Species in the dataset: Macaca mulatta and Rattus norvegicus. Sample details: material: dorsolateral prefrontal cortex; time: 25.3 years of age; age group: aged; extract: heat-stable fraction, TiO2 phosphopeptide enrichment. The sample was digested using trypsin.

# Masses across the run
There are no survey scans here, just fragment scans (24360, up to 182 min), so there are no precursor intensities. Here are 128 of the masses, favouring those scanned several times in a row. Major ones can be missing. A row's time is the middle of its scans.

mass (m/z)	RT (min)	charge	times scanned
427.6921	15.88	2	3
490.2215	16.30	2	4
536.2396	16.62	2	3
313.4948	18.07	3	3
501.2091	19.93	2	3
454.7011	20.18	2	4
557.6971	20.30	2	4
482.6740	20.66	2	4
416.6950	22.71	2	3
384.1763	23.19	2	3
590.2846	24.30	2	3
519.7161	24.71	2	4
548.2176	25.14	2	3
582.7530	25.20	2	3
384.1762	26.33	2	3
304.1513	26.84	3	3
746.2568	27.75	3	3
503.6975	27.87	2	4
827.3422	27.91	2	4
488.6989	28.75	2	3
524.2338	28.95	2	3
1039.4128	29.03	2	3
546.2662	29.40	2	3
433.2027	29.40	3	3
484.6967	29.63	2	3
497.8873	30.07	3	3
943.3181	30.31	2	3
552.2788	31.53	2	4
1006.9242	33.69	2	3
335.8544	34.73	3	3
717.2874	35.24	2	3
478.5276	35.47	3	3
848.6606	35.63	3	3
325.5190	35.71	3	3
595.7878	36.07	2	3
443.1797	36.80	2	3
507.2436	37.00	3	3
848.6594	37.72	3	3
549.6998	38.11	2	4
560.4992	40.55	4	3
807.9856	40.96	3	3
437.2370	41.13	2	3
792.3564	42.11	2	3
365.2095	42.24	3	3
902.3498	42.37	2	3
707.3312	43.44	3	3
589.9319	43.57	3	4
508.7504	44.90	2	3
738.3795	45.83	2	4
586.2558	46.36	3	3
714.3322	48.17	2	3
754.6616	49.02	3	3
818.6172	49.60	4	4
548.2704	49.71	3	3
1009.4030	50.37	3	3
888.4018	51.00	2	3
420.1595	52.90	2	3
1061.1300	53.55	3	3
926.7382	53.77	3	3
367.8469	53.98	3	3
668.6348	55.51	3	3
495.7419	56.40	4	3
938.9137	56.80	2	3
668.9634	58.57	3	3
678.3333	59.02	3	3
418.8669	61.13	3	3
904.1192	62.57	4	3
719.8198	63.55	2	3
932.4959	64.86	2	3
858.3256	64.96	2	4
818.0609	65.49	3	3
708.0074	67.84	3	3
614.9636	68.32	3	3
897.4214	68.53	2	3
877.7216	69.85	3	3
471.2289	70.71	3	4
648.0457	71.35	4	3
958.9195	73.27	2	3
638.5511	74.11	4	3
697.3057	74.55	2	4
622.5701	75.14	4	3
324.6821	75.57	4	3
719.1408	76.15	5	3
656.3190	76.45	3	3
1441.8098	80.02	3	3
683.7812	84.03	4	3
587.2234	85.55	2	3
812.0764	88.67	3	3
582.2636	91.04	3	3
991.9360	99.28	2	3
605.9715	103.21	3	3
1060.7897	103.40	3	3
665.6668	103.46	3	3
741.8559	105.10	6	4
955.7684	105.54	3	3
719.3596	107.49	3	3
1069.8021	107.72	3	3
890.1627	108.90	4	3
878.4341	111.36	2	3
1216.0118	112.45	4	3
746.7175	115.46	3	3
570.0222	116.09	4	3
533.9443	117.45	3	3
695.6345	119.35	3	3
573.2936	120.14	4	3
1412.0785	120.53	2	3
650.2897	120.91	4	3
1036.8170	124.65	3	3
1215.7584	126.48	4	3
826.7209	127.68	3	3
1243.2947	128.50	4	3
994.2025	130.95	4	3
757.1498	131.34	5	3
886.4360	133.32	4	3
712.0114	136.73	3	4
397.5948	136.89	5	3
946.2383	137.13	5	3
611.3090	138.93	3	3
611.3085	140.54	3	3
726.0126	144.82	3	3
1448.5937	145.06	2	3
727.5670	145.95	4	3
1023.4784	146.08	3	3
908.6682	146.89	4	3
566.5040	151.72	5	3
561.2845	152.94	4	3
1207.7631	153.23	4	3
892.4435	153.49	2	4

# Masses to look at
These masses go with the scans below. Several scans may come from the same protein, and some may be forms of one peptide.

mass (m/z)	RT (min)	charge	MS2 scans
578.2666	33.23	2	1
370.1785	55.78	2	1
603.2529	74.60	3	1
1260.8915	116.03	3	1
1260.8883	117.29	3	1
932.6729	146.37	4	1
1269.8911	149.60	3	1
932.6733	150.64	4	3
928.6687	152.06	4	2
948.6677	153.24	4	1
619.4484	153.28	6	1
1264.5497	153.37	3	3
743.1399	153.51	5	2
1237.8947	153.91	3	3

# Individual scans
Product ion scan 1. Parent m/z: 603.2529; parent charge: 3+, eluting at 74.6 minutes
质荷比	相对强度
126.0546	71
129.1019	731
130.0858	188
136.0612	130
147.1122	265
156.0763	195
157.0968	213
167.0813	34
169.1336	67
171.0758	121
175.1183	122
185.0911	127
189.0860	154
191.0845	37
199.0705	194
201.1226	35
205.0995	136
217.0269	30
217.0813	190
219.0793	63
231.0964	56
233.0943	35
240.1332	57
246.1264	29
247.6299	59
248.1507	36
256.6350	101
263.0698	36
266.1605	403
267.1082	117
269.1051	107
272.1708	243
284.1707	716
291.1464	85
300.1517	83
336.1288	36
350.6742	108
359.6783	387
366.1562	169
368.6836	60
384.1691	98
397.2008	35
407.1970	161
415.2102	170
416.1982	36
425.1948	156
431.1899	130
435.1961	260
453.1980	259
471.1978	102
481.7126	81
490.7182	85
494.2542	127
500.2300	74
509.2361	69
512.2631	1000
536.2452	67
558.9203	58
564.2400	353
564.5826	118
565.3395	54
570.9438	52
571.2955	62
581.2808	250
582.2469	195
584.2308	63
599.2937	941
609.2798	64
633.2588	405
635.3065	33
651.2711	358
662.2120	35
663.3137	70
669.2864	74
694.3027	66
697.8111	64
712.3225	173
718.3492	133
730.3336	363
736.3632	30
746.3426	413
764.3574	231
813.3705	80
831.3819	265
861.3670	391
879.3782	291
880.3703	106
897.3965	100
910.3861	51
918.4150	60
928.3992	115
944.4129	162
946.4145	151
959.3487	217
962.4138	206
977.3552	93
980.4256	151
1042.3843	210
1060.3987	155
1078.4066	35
Best candidate: ESVHES(+79.97)IDTMSPMHK - almost certain
From: Microtubule-associated protein (EGK_04746, G7N8T0)
Interpreted peaks:
mz,ion
129.1019,y1-18
130.0858,y1-17
147.1122,y1
157.0968,int SP-28
167.0813,int SP-18
185.0911,int SP
189.0860,a2
191.0845,int MS-28
199.0705,b2-18
205.0995,int TM-28
217.0813,b2
219.0793,int MS
233.0943,int TM
256.6350,y4(2+)
266.1605,y2-18
267.1082,int HE
269.1051,int MH
284.1707,y2
291.1464,y5-18(2+)
300.1517,y5(2+)
366.1562,int PMH
397.2008,y3-18
415.2102,y3
416.1982,y7(2+)
435.1961,b4-18
490.7182,b9-98(2+)
494.2542,y4-18
512.2631,y4
564.2400,b5-18
581.2808,y5-18
582.2469,b5
599.2937,y5
651.2711,b6-98
697.8111,y12-98(2+)
712.3225,y6-18
730.3336,y6
764.3574,b7-98
813.3705,y7-18
831.3819,y7
879.3782,b8-98
928.3992,y8-18
946.4145,y8
959.3487,b8-18
977.3552,b8
980.4256,b9-98
1060.3987,b9-18
1078.4066,b9

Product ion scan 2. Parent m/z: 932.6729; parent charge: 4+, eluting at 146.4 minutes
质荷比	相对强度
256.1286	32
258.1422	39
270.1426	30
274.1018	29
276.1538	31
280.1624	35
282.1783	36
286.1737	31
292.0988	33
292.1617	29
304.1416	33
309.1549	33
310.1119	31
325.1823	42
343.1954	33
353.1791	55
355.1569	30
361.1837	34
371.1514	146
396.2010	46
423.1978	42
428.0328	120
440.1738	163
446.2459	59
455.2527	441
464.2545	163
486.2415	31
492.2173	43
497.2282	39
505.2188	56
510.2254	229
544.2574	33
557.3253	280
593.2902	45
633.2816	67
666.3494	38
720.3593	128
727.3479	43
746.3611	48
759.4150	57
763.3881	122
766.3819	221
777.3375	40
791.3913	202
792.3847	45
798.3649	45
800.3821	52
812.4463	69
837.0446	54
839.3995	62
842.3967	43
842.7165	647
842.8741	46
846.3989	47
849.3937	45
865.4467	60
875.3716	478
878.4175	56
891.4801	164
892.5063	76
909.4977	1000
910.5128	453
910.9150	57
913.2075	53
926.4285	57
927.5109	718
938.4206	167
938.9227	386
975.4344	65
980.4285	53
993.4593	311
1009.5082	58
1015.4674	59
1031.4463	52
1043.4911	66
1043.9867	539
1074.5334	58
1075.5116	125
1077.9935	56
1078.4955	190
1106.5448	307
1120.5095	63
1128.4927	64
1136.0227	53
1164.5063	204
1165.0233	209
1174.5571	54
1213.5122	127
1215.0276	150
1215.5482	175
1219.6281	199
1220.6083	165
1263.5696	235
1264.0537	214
Best candidate: GHDLSPLASDILTNTSGSM(+15.99)DEGDDY(+79.97)LPATTPALEK - about even / GHDLSPLASDILTNTS(+79.97)GSM(+15.99)DEGDDYLPATTPALEK - less likely / GHDLSPLASDILTNTSGS(+79.97)M(+15.99)DEGDDYLPATTPALEK - less likely / GHDLSPLASDILT(+79.97)NTSGSM(+15.99)DEGDDYLPATTPALEK - less likely
From: Microtubule-associated protein (EGK_04746, G7N8T0), if the peptide is right
Interpreted peaks under the best match:
mz,ion
258.1422,y2-18
270.1426,int PAT
274.1018,int ASD
276.1538,y2
282.1783,int PLA
292.0988,b3-18
304.1416,b6(2+)
310.1119,b3
396.2010,b8(2+)
423.1978,b4
455.2527,y9-18(2+)
464.2545,y9(2+)
492.2173,b5-18
497.2282,b10(2+)
510.2254,b5
557.3253,y5
720.3593,b7
759.4150,y7
777.3375,y14-17(2+)
791.3913,b8
812.4463,y8-18
878.4175,b9
909.4977,y9-18
927.5109,y9
975.4344,b10-18
993.4593,b10
1106.5448,b11
1219.6281,b12

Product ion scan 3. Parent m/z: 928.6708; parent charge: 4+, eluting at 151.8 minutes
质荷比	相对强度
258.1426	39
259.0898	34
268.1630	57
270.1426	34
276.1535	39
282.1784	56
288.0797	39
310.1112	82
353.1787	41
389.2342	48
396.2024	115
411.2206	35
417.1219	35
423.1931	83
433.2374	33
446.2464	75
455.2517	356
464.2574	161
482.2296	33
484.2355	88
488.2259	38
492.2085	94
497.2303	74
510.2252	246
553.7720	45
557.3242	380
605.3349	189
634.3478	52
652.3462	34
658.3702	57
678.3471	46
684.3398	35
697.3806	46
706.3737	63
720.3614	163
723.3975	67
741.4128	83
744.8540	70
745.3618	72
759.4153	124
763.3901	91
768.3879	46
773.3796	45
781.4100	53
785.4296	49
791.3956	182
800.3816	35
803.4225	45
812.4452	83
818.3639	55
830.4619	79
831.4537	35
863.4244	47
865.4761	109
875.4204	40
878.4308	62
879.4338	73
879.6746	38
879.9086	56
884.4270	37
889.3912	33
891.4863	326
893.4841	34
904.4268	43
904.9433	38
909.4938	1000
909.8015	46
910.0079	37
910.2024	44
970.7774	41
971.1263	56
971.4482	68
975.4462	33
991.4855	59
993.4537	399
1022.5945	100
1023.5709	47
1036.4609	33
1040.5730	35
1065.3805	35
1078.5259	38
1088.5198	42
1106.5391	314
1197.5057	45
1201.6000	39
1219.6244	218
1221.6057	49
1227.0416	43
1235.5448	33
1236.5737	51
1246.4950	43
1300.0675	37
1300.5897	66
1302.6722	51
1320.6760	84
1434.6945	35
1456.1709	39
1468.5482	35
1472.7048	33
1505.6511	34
Best candidate: GHDLSPLASDILTNTSGS(+79.97)MDEGDDYLPATTPALEK - about even / GHDLSPLASDILTNTS(+79.97)GSMDEGDDYLPATTPALEK - less likely / GHDLSPLASDILTNTSGSMDEGDDY(+79.97)LPATTPALEK - less likely / GHDLSPLASDILTNT(+79.97)SGSMDEGDDYLPATTPALEK - less likely
From: Microtubule-associated protein (EGK_04746, G7N8T0)
Interpreted peaks under the best match:
mz,ion
258.1426,y2-18
270.1426,int PAT
276.1535,y2
282.1784,int PLA
288.0797,int GDD
310.1112,b3
389.2342,y3
396.2024,b8(2+)
411.2206,int PALE
417.1219,int DEGD
423.1931,b4
455.2517,y9-18(2+)
464.2574,y9(2+)
482.2296,a5
484.2355,int PLASD
488.2259,b10-18(2+)
492.2085,b5-18
497.2303,b10(2+)
510.2252,b5
553.7720,b11(2+)
557.3242,y5
658.3702,y6
720.3614,b7
741.4128,y7-18
759.4153,y7
768.3879,b15(2+)
773.3796,b8-18
791.3956,b8
812.4452,y8-18
830.4619,y8
878.4308,b9
909.4938,y9-18
975.4462,b10-18
993.4537,b10
1023.5709,y10-17
1088.5198,b11-18
1106.5391,b11
1201.6000,b12-18
1219.6244,b12
1246.4950,b24-17(2+)
1302.6722,b13-18
1320.6760,b13
1434.6945,b14
1472.7048,y14-18

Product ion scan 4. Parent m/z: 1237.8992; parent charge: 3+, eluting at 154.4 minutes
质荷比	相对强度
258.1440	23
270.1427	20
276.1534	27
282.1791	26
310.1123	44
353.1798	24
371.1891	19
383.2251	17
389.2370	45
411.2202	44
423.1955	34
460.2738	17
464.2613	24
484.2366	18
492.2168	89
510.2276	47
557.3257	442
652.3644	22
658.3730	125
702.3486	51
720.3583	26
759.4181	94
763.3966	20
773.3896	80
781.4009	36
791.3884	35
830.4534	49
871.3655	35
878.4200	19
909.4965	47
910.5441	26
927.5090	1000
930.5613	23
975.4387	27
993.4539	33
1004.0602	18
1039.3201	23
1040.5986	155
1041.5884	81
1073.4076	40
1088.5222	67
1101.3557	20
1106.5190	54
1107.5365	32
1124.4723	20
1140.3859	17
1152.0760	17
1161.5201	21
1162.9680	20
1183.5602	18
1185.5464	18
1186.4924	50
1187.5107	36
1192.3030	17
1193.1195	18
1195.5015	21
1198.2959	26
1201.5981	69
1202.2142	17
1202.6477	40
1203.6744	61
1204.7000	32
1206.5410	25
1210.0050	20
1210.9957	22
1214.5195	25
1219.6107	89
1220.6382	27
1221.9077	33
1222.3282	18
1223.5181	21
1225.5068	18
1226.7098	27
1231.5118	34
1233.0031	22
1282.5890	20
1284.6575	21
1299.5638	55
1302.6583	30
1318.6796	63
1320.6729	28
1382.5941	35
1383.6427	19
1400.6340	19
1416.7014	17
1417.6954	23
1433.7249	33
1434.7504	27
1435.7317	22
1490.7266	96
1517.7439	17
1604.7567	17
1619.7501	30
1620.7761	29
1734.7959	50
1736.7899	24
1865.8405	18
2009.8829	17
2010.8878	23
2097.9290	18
Best candidate: GHDLSPLASDILTNTS(+79.97)GSMDEGDDYLPATTPALEK - less likely / GHDLSPLAS(+79.97)DILTNTSGSMDEGDDYLPATTPALEK - less likely / GHDLS(+79.97)PLASDILTNTSGSMDEGDDYLPATTPALEK - less likely / GHDLSPLASDILTNT(+79.97)SGSMDEGDDYLPATTPALEK - less likely
From: Microtubule-associated protein (EGK_04746, G7N8T0), if the peptide is right
Interpreted peaks under the best match:
mz,ion
258.1440,y2-18
270.1427,int PAT
276.1534,y2
282.1791,int PLA
310.1123,b3
371.1891,int PATT
383.2251,int LPAT
389.2370,y3
411.2202,int PALE
423.1955,b4
460.2738,y4
464.2613,y9(2+)
484.2366,int PLASD
492.2168,b5-18
510.2276,b5
557.3257,y5
658.3730,y6
702.3486,b7-18
720.3583,b7
759.4181,y7
773.3896,b8-18
791.3884,b8
830.4534,y8
878.4200,b9
909.4965,y9-18
927.5090,y9
975.4387,b10-18
993.4539,b10
1040.5986,y10
1088.5222,b11-18
1201.5981,b12-18
1219.6107,b12
1302.6583,b13-18
1318.6796,y12
1320.6729,b13
1416.7014,b14-18
1417.6954,b14-17
1433.7249,y13
1490.7266,y14
1517.7439,b15-18
1619.7501,y15
1734.7959,y16
1865.8405,y17
2009.8829,y19
2010.8878,y19 isotope

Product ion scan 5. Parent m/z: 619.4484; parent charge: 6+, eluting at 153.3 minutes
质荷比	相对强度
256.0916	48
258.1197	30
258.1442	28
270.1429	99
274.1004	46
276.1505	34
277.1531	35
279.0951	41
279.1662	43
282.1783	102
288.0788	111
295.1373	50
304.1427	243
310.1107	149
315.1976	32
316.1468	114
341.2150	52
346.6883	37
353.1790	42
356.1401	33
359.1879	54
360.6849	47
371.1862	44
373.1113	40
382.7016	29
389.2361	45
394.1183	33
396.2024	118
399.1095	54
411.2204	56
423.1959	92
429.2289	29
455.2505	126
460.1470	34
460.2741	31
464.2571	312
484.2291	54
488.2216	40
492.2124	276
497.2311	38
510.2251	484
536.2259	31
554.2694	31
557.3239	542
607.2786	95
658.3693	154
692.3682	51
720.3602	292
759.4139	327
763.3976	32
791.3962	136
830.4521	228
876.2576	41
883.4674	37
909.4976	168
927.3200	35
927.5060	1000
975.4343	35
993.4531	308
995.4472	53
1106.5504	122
Best candidate: GHDLSPLASDILTNTS(+79.97)GSMDEGDDYLPATTPALEK - less likely / GHDLSPLASDILTNTSGS(+79.97)MDEGDDYLPATTPALEK - less likely / GHDLSPLASDILT(+79.97)NTSGSMDEGDDYLPATTPALEK - less likely / GHDLSPLASDILTNT(+79.97)SGSMDEGDDYLPATTPALEK - less likely
From: Microtubule-associated protein (EGK_04746, G7N8T0)
Interpreted peaks under the best match:
mz,ion
256.0916,int ASD-18
258.1442,y2-18
270.1429,int PAT
274.1004,int ASD
276.1505,y2
277.1531,int YL
279.0951,int DY
279.1662,y5(2+)
282.1783,int PLA
288.0788,int GDD
295.1373,b6-18(2+)
304.1427,b6(2+)
310.1107,b3
316.1468,int DLS
360.6849,b7(2+)
371.1862,int PATT
389.2361,y3
394.1183,int DDY
396.2024,b8(2+)
411.2204,int PALE
423.1959,b4
429.2289,int SDIL
455.2505,y9-18(2+)
460.2741,y4
464.2571,y9(2+)
488.2216,b10-18(2+)
492.2124,b5-18
497.2311,b10(2+)
510.2251,b5
557.3239,y5
607.2786,b6
658.3693,y6
692.3682,a7
720.3602,b7
759.4139,y7
763.3976,a8
791.3962,b8
830.4521,y8
909.4976,y9-18
927.5060,y9
975.4343,b10-18
993.4531,b10

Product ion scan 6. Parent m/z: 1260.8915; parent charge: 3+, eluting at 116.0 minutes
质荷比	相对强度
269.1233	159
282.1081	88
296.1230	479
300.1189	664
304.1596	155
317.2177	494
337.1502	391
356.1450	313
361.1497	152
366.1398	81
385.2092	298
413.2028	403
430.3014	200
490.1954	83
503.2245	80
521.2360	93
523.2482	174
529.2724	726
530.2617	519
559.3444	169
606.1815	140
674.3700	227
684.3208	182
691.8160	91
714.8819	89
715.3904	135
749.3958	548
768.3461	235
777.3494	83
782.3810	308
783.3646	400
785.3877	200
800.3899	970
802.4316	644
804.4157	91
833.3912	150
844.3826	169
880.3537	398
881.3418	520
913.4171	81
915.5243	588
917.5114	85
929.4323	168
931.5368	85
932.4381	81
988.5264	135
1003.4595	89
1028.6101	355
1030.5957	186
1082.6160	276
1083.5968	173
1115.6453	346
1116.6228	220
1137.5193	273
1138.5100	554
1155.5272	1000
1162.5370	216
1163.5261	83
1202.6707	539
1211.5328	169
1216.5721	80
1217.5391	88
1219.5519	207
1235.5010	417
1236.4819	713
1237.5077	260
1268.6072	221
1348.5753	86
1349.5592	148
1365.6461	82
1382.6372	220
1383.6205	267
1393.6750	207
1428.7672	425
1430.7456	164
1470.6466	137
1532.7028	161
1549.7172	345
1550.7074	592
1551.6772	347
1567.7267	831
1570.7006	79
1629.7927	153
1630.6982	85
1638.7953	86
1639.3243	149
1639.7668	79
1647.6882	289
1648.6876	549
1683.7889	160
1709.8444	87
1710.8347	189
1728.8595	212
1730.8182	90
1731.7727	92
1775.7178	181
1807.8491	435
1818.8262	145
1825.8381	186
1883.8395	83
Best candidate: EPQPSPPAQETGYSTLAQS(+79.97)YPSDLPEEPSSPQER isolated at M+1 - about even / EPQPSPPAQETGYSTLAQSY(+79.97)PSDLPEEPSSPQER isolated at M+1 - less likely / EPQPSPPAQETGYS(+79.97)TLAQSYPSDLPEEPSSPQER isolated at M+1 - less likely
From: Microtubule-associated protein (EGK_04746, G7N8T0)
Interpreted peaks under the best match:
mz,ion
282.1081,int PSD-18
300.1189,int PSD
304.1596,y2
337.1502,b3-18
356.1450,int PEE
413.2028,int PSDL
521.2360,b5-18
523.2482,int PPAQE
529.2724,y4
782.3810,y7-18
783.3646,y7-17
800.3899,y7
929.4323,y8
932.4381,b9
1137.5193,y10-18
1138.5100,y10-17
1155.5272,y10
1162.5370,b11
1217.5391,y33(3+)
1219.5519,b12
1268.6072,y11
1365.6461,y12-18
1382.6372,b13
1383.6205,y12
1470.6466,y13
1549.7172,y14-18
1550.7074,y14-17
1567.7267,y14
1570.7006,b15
1683.7889,b16
1730.8182,y15
1825.8381,y33(2+)

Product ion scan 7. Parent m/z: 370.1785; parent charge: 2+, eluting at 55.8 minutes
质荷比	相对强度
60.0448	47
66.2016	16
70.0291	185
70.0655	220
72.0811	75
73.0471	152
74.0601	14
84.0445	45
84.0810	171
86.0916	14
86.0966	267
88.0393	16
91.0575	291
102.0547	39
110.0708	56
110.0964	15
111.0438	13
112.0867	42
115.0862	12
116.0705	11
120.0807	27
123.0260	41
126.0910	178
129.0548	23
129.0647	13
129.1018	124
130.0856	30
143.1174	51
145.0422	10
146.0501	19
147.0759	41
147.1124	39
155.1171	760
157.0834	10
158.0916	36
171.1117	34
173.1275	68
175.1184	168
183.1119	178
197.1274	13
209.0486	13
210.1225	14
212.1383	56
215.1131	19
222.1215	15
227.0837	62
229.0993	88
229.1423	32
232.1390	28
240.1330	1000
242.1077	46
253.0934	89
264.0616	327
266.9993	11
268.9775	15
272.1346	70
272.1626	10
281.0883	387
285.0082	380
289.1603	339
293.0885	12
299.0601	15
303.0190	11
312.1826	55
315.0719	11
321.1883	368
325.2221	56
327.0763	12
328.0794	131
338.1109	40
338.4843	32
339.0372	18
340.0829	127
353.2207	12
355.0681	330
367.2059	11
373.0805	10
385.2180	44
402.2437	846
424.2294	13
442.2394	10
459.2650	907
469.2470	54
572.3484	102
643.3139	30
Best candidate: S(+79.97)LGLGGR - almost certain
From: Microtubule-associated protein (EGK_04746, G7N8T0)
Interpreted peaks:
mz,ion
86.0966,immonium L/I
112.0867,immonium R-17
143.1174,int LG-28
158.0916,y1-17
171.1117,int LG
175.1184,y1
183.1119,b2-98
215.1131,y2-17
232.1390,y2
240.1330,b3-98
253.0934,a2
272.1346,y3-17
281.0883,b2
289.1603,y3
321.1883,precursor-98(2+)
338.1109,b3
353.2207,b4-98
385.2180,y4-17
402.2437,y4
442.2394,y5-17
459.2650,y5
572.3484,y6

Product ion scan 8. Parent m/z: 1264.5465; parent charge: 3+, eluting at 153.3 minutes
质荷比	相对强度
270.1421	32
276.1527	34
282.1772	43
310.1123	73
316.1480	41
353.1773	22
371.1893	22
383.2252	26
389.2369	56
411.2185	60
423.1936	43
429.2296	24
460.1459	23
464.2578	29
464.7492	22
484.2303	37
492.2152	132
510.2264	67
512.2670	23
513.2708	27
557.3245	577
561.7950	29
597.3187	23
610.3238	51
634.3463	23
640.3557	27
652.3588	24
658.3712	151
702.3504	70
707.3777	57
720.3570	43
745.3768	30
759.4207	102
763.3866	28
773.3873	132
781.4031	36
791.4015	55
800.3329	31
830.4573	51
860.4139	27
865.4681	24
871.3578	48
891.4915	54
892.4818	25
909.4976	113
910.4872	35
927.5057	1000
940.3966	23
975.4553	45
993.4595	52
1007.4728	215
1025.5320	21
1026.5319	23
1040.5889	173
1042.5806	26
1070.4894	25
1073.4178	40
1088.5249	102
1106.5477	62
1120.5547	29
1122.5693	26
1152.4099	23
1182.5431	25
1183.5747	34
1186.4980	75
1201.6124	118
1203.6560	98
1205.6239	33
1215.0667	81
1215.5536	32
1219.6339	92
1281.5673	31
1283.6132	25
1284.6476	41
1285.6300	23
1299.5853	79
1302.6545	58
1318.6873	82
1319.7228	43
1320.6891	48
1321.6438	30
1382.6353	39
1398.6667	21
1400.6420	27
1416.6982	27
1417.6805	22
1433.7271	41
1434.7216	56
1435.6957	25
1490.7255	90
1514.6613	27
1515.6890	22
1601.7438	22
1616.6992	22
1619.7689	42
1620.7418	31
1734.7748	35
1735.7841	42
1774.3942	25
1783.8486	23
Best candidate: GHDLS(+79.97)PLASDILTNTS(+79.97)GSMDEGDDYLPATTPALEK - less likely / GHDLS(+79.97)PLASDILTNTSGS(+79.97)MDEGDDYLPATTPALEK - less likely / GHDLSPLAS(+79.97)DILTNTS(+79.97)GSMDEGDDYLPATTPALEK - less likely / GHDLS(+79.97)PLASDILTNT(+79.97)SGSMDEGDDYLPATTPALEK - less likely
From: Microtubule-associated protein (EGK_04746, G7N8T0), if the peptide is right
Interpreted peaks under the best match:
mz,ion
270.1421,int PAT
276.1527,y2
282.1772,int PLA
310.1123,b3
316.1480,int SDI
371.1893,int PATT
383.2252,int LPAT
389.2369,y3
411.2185,int PALE
423.1936,b4
429.2296,int SDIL
464.2578,y9(2+)
492.2152,b5-98
557.3245,y5
597.3187,int PLASDI
640.3557,y6-18
658.3712,y6
702.3504,b7-98
759.4207,y7
773.3873,b8-98
800.3329,b7
830.4573,y8
860.4139,b9-98
871.3578,b8
909.4976,y9-18
910.4872,y9-17
927.5057,y9
940.3966,b9-18
975.4553,b10-98
1040.5889,y10
1073.4178,b10
1088.5249,b11-98
1186.4980,b11
1201.6124,b12-98
1203.6560,y11
1281.5673,b12-18
1299.5853,b12
1302.6545,b13-98
1318.6873,y12
1382.6353,b13-18
1400.6420,b13
1416.6982,b14-98
1433.7271,y13
1434.7216,y13 isotope
1490.7255,y14
1514.6613,b14
1601.7438,y15-18
1619.7689,y15
1734.7748,y16
1735.7841,y16 isotope

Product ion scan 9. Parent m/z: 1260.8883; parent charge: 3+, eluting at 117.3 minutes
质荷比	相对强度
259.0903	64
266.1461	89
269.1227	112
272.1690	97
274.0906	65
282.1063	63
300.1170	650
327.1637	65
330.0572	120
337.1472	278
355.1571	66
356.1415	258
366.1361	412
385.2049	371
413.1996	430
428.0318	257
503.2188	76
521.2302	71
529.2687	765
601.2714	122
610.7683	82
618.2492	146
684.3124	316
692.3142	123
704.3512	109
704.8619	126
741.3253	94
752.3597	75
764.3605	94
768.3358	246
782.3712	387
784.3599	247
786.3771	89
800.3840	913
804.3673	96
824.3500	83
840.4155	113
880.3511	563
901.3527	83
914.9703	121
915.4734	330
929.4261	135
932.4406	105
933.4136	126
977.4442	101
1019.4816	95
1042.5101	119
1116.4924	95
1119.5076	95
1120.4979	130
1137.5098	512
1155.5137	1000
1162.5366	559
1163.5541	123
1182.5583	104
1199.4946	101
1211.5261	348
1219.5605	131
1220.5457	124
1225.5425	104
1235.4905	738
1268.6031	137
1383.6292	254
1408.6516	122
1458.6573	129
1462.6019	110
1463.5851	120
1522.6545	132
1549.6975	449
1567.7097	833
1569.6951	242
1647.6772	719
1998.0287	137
Best candidate: EPQPSPPAQETGYSTLAQSYPSDLPEEPSS(+79.97)PQER isolated at M+1 - less likely / EPQPSPPAQETGYSTLAQS(+79.97)YPSDLPEEPSSPQER isolated at M+1 - less likely / EPQPSPPAQETGYSTLAQSY(+79.97)PSDLPEEPSSPQER isolated at M+1 - less likely / EPQPSPPAQETGYS(+79.97)TLAQSYPSDLPEEPSSPQER isolated at M+1 - less likely
From: Microtubule-associated protein (EGK_04746, G7N8T0), if the peptide is right
Interpreted peaks under the best match:
mz,ion
266.1461,int PPA
282.1063,int PSD-18
300.1170,int PSD
327.1637,a3
337.1472,b3-18
355.1571,b3
356.1415,int PEE
413.1996,int PSDL
521.2302,b5-18
529.2687,y4
618.2492,y10(2+)
782.3712,y7-98
786.3771,b8-18
824.3500,y14(2+)
880.3511,y7
932.4406,b9
1137.5098,y10-98
1162.5366,b11
1219.5605,b12
1235.4905,y10
1463.5851,y12
1549.6975,y14-98
1647.6772,y14

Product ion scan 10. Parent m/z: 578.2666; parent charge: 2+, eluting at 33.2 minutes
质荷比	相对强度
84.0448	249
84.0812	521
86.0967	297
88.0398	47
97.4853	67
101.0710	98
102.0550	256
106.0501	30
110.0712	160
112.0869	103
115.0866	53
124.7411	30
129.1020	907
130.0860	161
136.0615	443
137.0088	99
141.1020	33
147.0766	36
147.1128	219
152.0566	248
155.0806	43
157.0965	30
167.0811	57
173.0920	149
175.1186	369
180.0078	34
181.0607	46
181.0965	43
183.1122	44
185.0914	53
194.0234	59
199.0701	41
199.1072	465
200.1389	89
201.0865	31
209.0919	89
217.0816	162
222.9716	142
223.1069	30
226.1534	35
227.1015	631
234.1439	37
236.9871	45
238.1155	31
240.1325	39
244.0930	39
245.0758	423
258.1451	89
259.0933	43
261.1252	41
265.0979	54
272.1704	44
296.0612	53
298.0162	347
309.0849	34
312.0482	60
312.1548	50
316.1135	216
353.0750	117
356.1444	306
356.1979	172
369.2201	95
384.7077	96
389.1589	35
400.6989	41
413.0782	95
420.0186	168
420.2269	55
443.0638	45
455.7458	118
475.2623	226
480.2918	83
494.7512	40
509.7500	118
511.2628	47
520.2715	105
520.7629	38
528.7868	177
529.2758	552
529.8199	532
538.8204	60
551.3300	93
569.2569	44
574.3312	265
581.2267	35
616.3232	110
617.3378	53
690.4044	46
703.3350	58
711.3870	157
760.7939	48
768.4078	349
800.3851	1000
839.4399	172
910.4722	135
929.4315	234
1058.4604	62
Best candidate: PEEPSSPQER - almost certain
From: Microtubule-associated protein (EGK_04746, G7N8T0)
Interpreted peaks:
mz,ion
84.0448,immonium E-18
101.0710,immonium Q
102.0550,immonium E
112.0869,immonium R-17
175.1186,y1
199.1072,a2
209.0919,b2-18
227.1015,b2
356.1444,b3
400.6989,y7(2+)
511.2628,y4-18
529.2758,y4
569.2569,precursor-18(2+)
703.3350,y6
800.3851,y7
929.4315,y8
1058.4604,y9

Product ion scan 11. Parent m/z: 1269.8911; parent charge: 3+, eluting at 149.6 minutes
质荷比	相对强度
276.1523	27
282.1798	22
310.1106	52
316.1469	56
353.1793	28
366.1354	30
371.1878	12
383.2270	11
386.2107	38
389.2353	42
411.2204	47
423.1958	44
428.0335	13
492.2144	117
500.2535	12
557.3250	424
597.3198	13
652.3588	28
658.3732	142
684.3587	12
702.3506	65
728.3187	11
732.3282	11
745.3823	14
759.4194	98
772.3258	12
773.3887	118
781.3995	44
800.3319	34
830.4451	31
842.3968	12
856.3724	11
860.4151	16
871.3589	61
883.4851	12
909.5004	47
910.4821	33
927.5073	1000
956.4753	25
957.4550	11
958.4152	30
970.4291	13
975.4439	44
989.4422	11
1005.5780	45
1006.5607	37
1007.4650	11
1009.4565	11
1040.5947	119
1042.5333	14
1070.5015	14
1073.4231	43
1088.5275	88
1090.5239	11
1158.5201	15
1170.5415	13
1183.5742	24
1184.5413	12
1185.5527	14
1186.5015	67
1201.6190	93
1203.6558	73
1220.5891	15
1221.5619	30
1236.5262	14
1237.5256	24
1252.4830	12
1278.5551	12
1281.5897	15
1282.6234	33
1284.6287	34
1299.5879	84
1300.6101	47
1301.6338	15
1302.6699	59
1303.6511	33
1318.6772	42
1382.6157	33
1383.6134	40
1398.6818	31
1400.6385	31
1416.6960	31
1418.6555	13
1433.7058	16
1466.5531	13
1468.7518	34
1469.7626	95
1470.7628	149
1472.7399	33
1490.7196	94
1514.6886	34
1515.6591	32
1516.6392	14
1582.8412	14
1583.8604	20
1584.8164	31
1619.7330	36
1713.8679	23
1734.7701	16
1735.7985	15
Best candidate: GHDLS(+79.97)PLASDILTNTS(+79.97)GSM(+15.99)DEGDDYLPATTPALEK - less likely / GHDLS(+79.97)PLASDILTNTSGS(+79.97)M(+15.99)DEGDDYLPATTPALEK - less likely / GHDLS(+79.97)PLASDILTNT(+79.97)SGSM(+15.99)DEGDDYLPATTPALEK - less likely
From: Microtubule-associated protein (EGK_04746, G7N8T0)
Interpreted peaks under the best match:
mz,ion
276.1523,y2
282.1798,int PLA
310.1106,b3
316.1469,int SDI
371.1878,int PATT
383.2270,int LPAT
389.2353,y3
411.2204,int PALE
423.1958,b4
492.2144,b5-98
557.3250,y5
597.3198,int PLASDI
658.3732,y6
702.3506,b7-98
759.4194,y7
773.3887,b8-98
800.3319,b7
860.4151,b9-98
871.3589,b8
909.5004,y9-18
910.4821,y9-17
927.5073,y9
975.4439,b10-98
1040.5947,y10
1073.4231,b10
1088.5275,b11-98
1186.5015,b11
1201.6190,b12-98
1203.6558,y11
1281.5897,b12-18
1299.5879,b12
1302.6699,b13-98
1318.6772,y12
1382.6157,b13-18
1383.6134,b13-18 isotope
1400.6385,b13
1416.6960,b14-98
1433.7058,y13
1490.7196,y14
1514.6886,b14

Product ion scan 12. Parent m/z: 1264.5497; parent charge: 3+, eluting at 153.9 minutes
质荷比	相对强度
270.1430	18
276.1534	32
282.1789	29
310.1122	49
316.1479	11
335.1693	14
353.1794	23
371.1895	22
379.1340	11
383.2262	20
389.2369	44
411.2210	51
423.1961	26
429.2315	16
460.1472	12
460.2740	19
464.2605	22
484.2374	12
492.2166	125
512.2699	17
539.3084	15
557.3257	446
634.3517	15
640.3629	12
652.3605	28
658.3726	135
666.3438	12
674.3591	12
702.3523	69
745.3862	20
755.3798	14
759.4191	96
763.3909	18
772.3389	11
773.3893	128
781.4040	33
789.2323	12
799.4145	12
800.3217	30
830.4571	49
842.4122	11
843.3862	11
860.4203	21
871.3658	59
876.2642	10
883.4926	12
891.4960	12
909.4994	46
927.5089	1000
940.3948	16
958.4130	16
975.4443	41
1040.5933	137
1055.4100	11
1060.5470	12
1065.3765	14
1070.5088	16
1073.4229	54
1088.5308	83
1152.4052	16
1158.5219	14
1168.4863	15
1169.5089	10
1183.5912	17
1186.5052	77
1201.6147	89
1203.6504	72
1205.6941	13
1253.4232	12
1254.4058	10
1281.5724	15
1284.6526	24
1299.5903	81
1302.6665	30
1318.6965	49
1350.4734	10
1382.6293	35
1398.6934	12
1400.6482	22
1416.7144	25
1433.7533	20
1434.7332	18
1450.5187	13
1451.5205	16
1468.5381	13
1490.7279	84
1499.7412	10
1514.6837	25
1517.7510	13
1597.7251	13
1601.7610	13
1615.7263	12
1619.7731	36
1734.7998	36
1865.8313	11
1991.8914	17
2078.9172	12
Best candidate: GHDLS(+79.97)PLASDILTNTS(+79.97)GSMDEGDDYLPATTPALEK - about even / GHDLS(+79.97)PLASDILTNTSGS(+79.97)MDEGDDYLPATTPALEK - about even
From: Microtubule-associated protein (EGK_04746, G7N8T0)
Interpreted peaks under the best match:
mz,ion
270.1430,int PAT
276.1534,y2
282.1789,int PLA
310.1122,b3
316.1479,int SDI
371.1895,int PATT
383.2262,int LPAT
389.2369,y3
411.2210,int PALE
423.1961,b4
429.2315,int SDIL
460.2740,y4
464.2605,y9(2+)
484.2374,int PLASD
492.2166,b5-98
557.3257,y5
640.3629,y6-18
658.3726,y6
702.3523,b7-98
759.4191,y7
772.3389,a7
773.3893,b8-98
800.3217,b7
830.4571,y8
860.4203,b9-98
871.3658,b8
909.4994,y9-18
927.5089,y9
940.3948,b9-18
975.4443,b10-98
1040.5933,y10
1055.4100,b10-18
1073.4229,b10
1088.5308,b11-98
1168.4863,b11-18
1186.5052,b11
1201.6147,b12-98
1203.6504,y11
1281.5724,b12-18
1299.5903,b12
1302.6665,b13-98
1382.6293,b13-18
1400.6482,b13
1416.7144,b14-98
1490.7279,y14
1514.6837,b14
1517.7510,b15-98
1597.7251,b15-18
1601.7610,y15-18
1615.7263,b15
1619.7731,y15
1734.7998,y16
1865.8313,y17
1991.8914,y19-18
2078.9172,y20-98

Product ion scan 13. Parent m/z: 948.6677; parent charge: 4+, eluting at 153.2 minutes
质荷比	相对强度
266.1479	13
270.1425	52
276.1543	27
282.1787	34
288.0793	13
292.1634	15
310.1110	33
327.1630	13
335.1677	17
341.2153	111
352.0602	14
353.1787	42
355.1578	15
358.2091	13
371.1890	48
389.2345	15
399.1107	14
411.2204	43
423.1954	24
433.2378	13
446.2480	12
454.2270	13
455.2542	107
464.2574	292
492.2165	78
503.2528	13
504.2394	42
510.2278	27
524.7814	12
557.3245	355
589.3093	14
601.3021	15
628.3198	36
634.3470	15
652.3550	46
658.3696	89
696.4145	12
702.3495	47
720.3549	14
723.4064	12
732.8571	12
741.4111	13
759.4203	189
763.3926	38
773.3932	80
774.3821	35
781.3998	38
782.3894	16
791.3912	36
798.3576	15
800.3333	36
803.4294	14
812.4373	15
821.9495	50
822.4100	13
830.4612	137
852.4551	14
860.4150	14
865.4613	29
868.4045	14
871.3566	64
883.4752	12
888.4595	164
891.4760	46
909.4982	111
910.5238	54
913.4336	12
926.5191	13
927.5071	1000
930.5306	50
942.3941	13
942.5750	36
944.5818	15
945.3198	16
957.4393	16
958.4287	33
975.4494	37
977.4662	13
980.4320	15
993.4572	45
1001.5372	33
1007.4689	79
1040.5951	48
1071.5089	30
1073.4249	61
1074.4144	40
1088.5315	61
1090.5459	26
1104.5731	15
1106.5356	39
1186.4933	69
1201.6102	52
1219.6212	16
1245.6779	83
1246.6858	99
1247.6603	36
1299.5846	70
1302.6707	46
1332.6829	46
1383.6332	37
Best candidate: GHDLS(+79.97)PLASDILTNTS(+79.97)GSMDEGDDYLPATTPALEK - less likely / GHDLS(+79.97)PLASDILTNTSGS(+79.97)MDEGDDYLPATTPALEK - less likely / GHDLS(+79.97)PLASDILTNT(+79.97)SGSMDEGDDYLPATTPALEK - less likely / GHDLSPLAS(+79.97)DILTNTS(+79.97)GSMDEGDDYLPATTPALEK - less likely
From: Microtubule-associated protein (EGK_04746, G7N8T0), if the peptide is right
Interpreted peaks under the best match:
mz,ion
270.1425,int PAT
276.1543,y2
282.1787,int PLA
288.0793,int GDD
310.1110,b3
371.1890,int PATT
389.2345,y3
411.2204,int PALE
423.1954,b4
455.2542,y9-18(2+)
464.2574,y9(2+)
492.2165,b5-98
557.3245,y5
601.3021,b12-98(2+)
658.3696,y6
702.3495,b7-98
741.4111,y7-18
759.4203,y7
773.3932,b8-98
800.3333,b7
812.4373,y8-18
830.4612,y8
860.4150,b9-98
871.3566,b8
909.4982,y9-18
927.5071,y9
975.4494,b10-98
980.4320,b19-98(2+)
1040.5951,y10
1073.4249,b10
1088.5315,b11-98
1186.4933,b11
1201.6102,b12-98
1299.5846,b12
1302.6707,b13-98

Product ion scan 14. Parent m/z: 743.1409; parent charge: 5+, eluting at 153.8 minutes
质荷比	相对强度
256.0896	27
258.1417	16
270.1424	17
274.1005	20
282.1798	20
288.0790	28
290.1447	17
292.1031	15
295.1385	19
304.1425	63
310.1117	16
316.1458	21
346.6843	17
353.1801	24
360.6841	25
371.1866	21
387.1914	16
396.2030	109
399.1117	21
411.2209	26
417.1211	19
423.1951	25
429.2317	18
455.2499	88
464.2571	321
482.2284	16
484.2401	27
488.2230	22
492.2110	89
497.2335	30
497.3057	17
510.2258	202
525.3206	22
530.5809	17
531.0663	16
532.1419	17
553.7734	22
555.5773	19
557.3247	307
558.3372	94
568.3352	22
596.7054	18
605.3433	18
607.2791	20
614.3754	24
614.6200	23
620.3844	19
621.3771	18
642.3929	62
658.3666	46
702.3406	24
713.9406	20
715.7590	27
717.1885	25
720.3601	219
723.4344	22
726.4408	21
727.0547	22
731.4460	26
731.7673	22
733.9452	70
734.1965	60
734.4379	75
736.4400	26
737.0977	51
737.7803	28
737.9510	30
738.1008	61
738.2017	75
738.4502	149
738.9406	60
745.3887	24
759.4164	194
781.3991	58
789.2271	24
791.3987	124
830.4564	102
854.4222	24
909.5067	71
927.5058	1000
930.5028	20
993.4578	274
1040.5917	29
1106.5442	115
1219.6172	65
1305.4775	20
Best candidate: GHDLSPLASDILTNTS(+79.97)GSMDEGDDYLPATTPALEK - less likely / GHDLSPLASDILTNTSGS(+79.97)MDEGDDYLPATTPALEK - less likely / GHDLSPLASDILTNT(+79.97)SGSMDEGDDYLPATTPALEK - less likely / GHDLSPLASDILT(+79.97)NTSGSMDEGDDYLPATTPALEK - less likely
From: Microtubule-associated protein (EGK_04746, G7N8T0), if the peptide is right
Interpreted peaks under the best match:
mz,ion
256.0896,int ASD-18
258.1417,y2-18
270.1424,int PAT
274.1005,int ASD
282.1798,int PLA
288.0790,int GDD
292.1031,b3-18
295.1385,b6-18(2+)
304.1425,b6(2+)
310.1117,b3
316.1458,int DLS
360.6841,b7(2+)
371.1866,int PATT
396.2030,b8(2+)
411.2209,int PALE
417.1211,int DEGD
423.1951,b4
429.2317,int SDIL
455.2499,y9-18(2+)
464.2571,y9(2+)
482.2284,a5
488.2230,b10-18(2+)
492.2110,b5-18
497.2335,b10(2+)
510.2258,b5
553.7734,b11(2+)
557.3247,y5
607.2791,b6
658.3666,y6
720.3601,b7
759.4164,y7
791.3987,b8
830.4564,y8
927.5058,y9
993.4578,b10
1040.5917,y10
1106.5442,b11
1219.6172,b12

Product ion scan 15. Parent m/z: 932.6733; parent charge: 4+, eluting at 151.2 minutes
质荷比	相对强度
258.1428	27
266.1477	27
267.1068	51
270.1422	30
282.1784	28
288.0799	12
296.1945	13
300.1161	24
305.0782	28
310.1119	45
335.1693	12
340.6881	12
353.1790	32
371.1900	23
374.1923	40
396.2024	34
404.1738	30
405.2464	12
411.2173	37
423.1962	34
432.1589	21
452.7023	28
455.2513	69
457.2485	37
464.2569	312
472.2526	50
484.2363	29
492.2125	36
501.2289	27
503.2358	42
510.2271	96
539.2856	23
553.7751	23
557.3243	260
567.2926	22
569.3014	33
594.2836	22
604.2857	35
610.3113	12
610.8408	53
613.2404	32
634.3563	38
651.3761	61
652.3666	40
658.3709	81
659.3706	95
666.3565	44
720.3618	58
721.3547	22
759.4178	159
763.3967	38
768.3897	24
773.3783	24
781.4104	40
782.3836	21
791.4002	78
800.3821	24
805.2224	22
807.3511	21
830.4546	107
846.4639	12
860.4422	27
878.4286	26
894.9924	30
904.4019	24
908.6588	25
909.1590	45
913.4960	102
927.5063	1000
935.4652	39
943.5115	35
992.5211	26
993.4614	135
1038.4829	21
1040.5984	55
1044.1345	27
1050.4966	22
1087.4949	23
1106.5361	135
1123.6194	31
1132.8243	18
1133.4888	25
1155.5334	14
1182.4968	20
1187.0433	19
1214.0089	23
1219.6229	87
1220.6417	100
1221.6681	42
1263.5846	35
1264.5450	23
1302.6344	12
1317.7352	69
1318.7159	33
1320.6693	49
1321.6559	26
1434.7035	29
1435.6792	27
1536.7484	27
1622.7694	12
Best candidate: GHDLSPLASDILTNTSGS(+79.97)M(+15.99)DEGDDYLPATTPALEK - about even / GHDLSPLASDILTNTS(+79.97)GSM(+15.99)DEGDDYLPATTPALEK - less likely / GHDLSPLASDILTNTSGSM(+15.99)DEGDDY(+79.97)LPATTPALEK - less likely / GHDLSPLASDILTNT(+79.97)SGSM(+15.99)DEGDDYLPATTPALEK - less likely
From: Microtubule-associated protein (EGK_04746, G7N8T0)
Interpreted peaks under the best match:
mz,ion
258.1428,y2-18
270.1422,int PAT
282.1784,int PLA
288.0799,int GDD
310.1119,b3
371.1900,int PATT
396.2024,b8(2+)
404.1738,int TNTS
411.2173,int PALE
423.1962,b4
455.2513,y9-18(2+)
464.2569,y9(2+)
484.2363,int PLASD
492.2125,b5-18
510.2271,b5
553.7751,b11(2+)
557.3243,y5
610.3113,b12(2+)
658.3709,y6
720.3618,b7
759.4178,y7
791.4002,b8
830.4546,y8
878.4286,b9
927.5063,y9
993.4614,b10
1040.5984,y10
1106.5361,b11
1214.0089,b24-98(2+)
1219.6229,b12
1320.6693,b13
1434.7035,b14

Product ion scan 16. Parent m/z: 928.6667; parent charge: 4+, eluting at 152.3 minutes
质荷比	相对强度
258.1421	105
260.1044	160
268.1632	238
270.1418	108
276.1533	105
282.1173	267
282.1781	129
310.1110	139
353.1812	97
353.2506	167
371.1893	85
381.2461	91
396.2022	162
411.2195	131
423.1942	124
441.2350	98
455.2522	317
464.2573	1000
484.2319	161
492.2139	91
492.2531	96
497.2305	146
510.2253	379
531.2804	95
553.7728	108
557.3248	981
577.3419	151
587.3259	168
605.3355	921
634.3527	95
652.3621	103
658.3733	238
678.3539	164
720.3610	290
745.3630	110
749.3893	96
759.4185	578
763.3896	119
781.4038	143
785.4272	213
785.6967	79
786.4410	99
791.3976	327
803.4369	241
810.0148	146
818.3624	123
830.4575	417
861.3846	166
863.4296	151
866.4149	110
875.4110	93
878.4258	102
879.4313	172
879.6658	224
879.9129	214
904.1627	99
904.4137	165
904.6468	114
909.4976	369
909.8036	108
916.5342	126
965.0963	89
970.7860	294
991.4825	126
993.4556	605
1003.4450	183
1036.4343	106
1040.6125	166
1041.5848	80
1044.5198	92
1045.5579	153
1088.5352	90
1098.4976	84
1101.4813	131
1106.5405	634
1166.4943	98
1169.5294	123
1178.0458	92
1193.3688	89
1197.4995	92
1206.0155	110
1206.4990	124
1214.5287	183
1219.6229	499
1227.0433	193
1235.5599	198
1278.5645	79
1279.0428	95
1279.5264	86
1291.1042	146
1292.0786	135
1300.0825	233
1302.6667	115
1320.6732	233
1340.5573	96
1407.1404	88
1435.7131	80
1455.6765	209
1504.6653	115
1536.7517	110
Best candidate: GHDLSPLASDILTNTS(+79.97)GSMDEGDDYLPATTPALEK - less likely / GHDLSPLASDILTNTSGS(+79.97)MDEGDDYLPATTPALEK - less likely / GHDLSPLASDILTNT(+79.97)SGSMDEGDDYLPATTPALEK - less likely / GHDLSPLASDILTNTSGSMDEGDDY(+79.97)LPATTPALEK - less likely
From: Microtubule-associated protein (EGK_04746, G7N8T0)
Interpreted peaks under the best match:
mz,ion
258.1421,y2-18
270.1418,int PAT
276.1533,y2
282.1173,a3
282.1781,int PLA
310.1110,b3
371.1893,int PATT
396.2022,b8(2+)
411.2195,int PALE
423.1942,b4
455.2522,y9-18(2+)
464.2573,y9(2+)
492.2139,b5-18
497.2305,b10(2+)
510.2253,b5
553.7728,b11(2+)
557.3248,y5
658.3733,y6
720.3610,b7
759.4185,y7
791.3976,b8
830.4575,y8
878.4258,b9
904.1627,precursor-98(4+)
904.4137,precursor-98(4+) isotope
909.4976,y9-18
993.4556,b10
1088.5352,b11-18
1106.5405,b11
1206.0155,b24-98(2+)
1219.6229,b12
1302.6667,b13-18
1320.6732,b13

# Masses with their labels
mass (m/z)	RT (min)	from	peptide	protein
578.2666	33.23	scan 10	PEEPSSPQER	Microtubule-associated protein (G7N8T0)
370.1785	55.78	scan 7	S(+79.97)LGLGGR	Microtubule-associated protein (G7N8T0)
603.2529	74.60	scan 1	ESVHES(+79.97)IDTMSPMHK	Microtubule-associated protein (G7N8T0)
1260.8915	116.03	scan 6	EPQPSPPAQETGYSTLAQS(+79.97)YPSDLPEEPSSPQER isolated at M+1 (site uncertain)	Microtubule-associated protein (G7N8T0)
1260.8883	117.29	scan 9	EPQPSPPAQETGYSTLAQSYPSDLPEEPSS(+79.97)PQER isolated at M+1 (only a guess)	Microtubule-associated protein (G7N8T0), if the peptide is right
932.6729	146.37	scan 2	GHDLSPLASDILTNTSGSM(+15.99)DEGDDY(+79.97)LPATTPALEK (uncertain)	Microtubule-associated protein (G7N8T0), if the peptide is right
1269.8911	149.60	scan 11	GHDLS(+79.97)PLASDILTNTS(+79.97)GSM(+15.99)DEGDDYLPATTPALEK (site uncertain)	Microtubule-associated protein (G7N8T0)
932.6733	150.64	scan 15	GHDLSPLASDILTNTSGS(+79.97)M(+15.99)DEGDDYLPATTPALEK (site uncertain)	Microtubule-associated protein (G7N8T0)
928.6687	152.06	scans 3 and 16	GHDLSPLASDILTNTSGS(+79.97)MDEGDDYLPATTPALEK (site uncertain)	Microtubule-associated protein (G7N8T0)
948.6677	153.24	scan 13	GHDLS(+79.97)PLASDILTNTS(+79.97)GSMDEGDDYLPATTPALEK (only a guess)	Microtubule-associated protein (G7N8T0), if the peptide is right
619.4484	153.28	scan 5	GHDLSPLASDILTNTS(+79.97)GSMDEGDDYLPATTPALEK (site uncertain)	Microtubule-associated protein (G7N8T0)
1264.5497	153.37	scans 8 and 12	GHDLS(+79.97)PLASDILTNTS(+79.97)GSMDEGDDYLPATTPALEK (site uncertain)	Microtubule-associated protein (G7N8T0)
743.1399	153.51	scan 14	GHDLSPLASDILTNTS(+79.97)GSMDEGDDYLPATTPALEK (only a guess)	Microtubule-associated protein (G7N8T0), if the peptide is right
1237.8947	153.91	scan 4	GHDLSPLASDILTNTS(+79.97)GSMDEGDDYLPATTPALEK (only a guess)	Microtubule-associated protein (G7N8T0), if the peptide is right

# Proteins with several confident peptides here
- Scans 1, 3, 5, 6, 7, 10, 11, 12, 15 and 16: 5 peptides of Microtubule-associated protein (EGK_04746, G7N8T0). These scans cover residues 600-614, 625-658, 686-692 and 721-755 of its 1827 residues. Scans 2, 4, 8, 9, 13 and 14 may belong here too.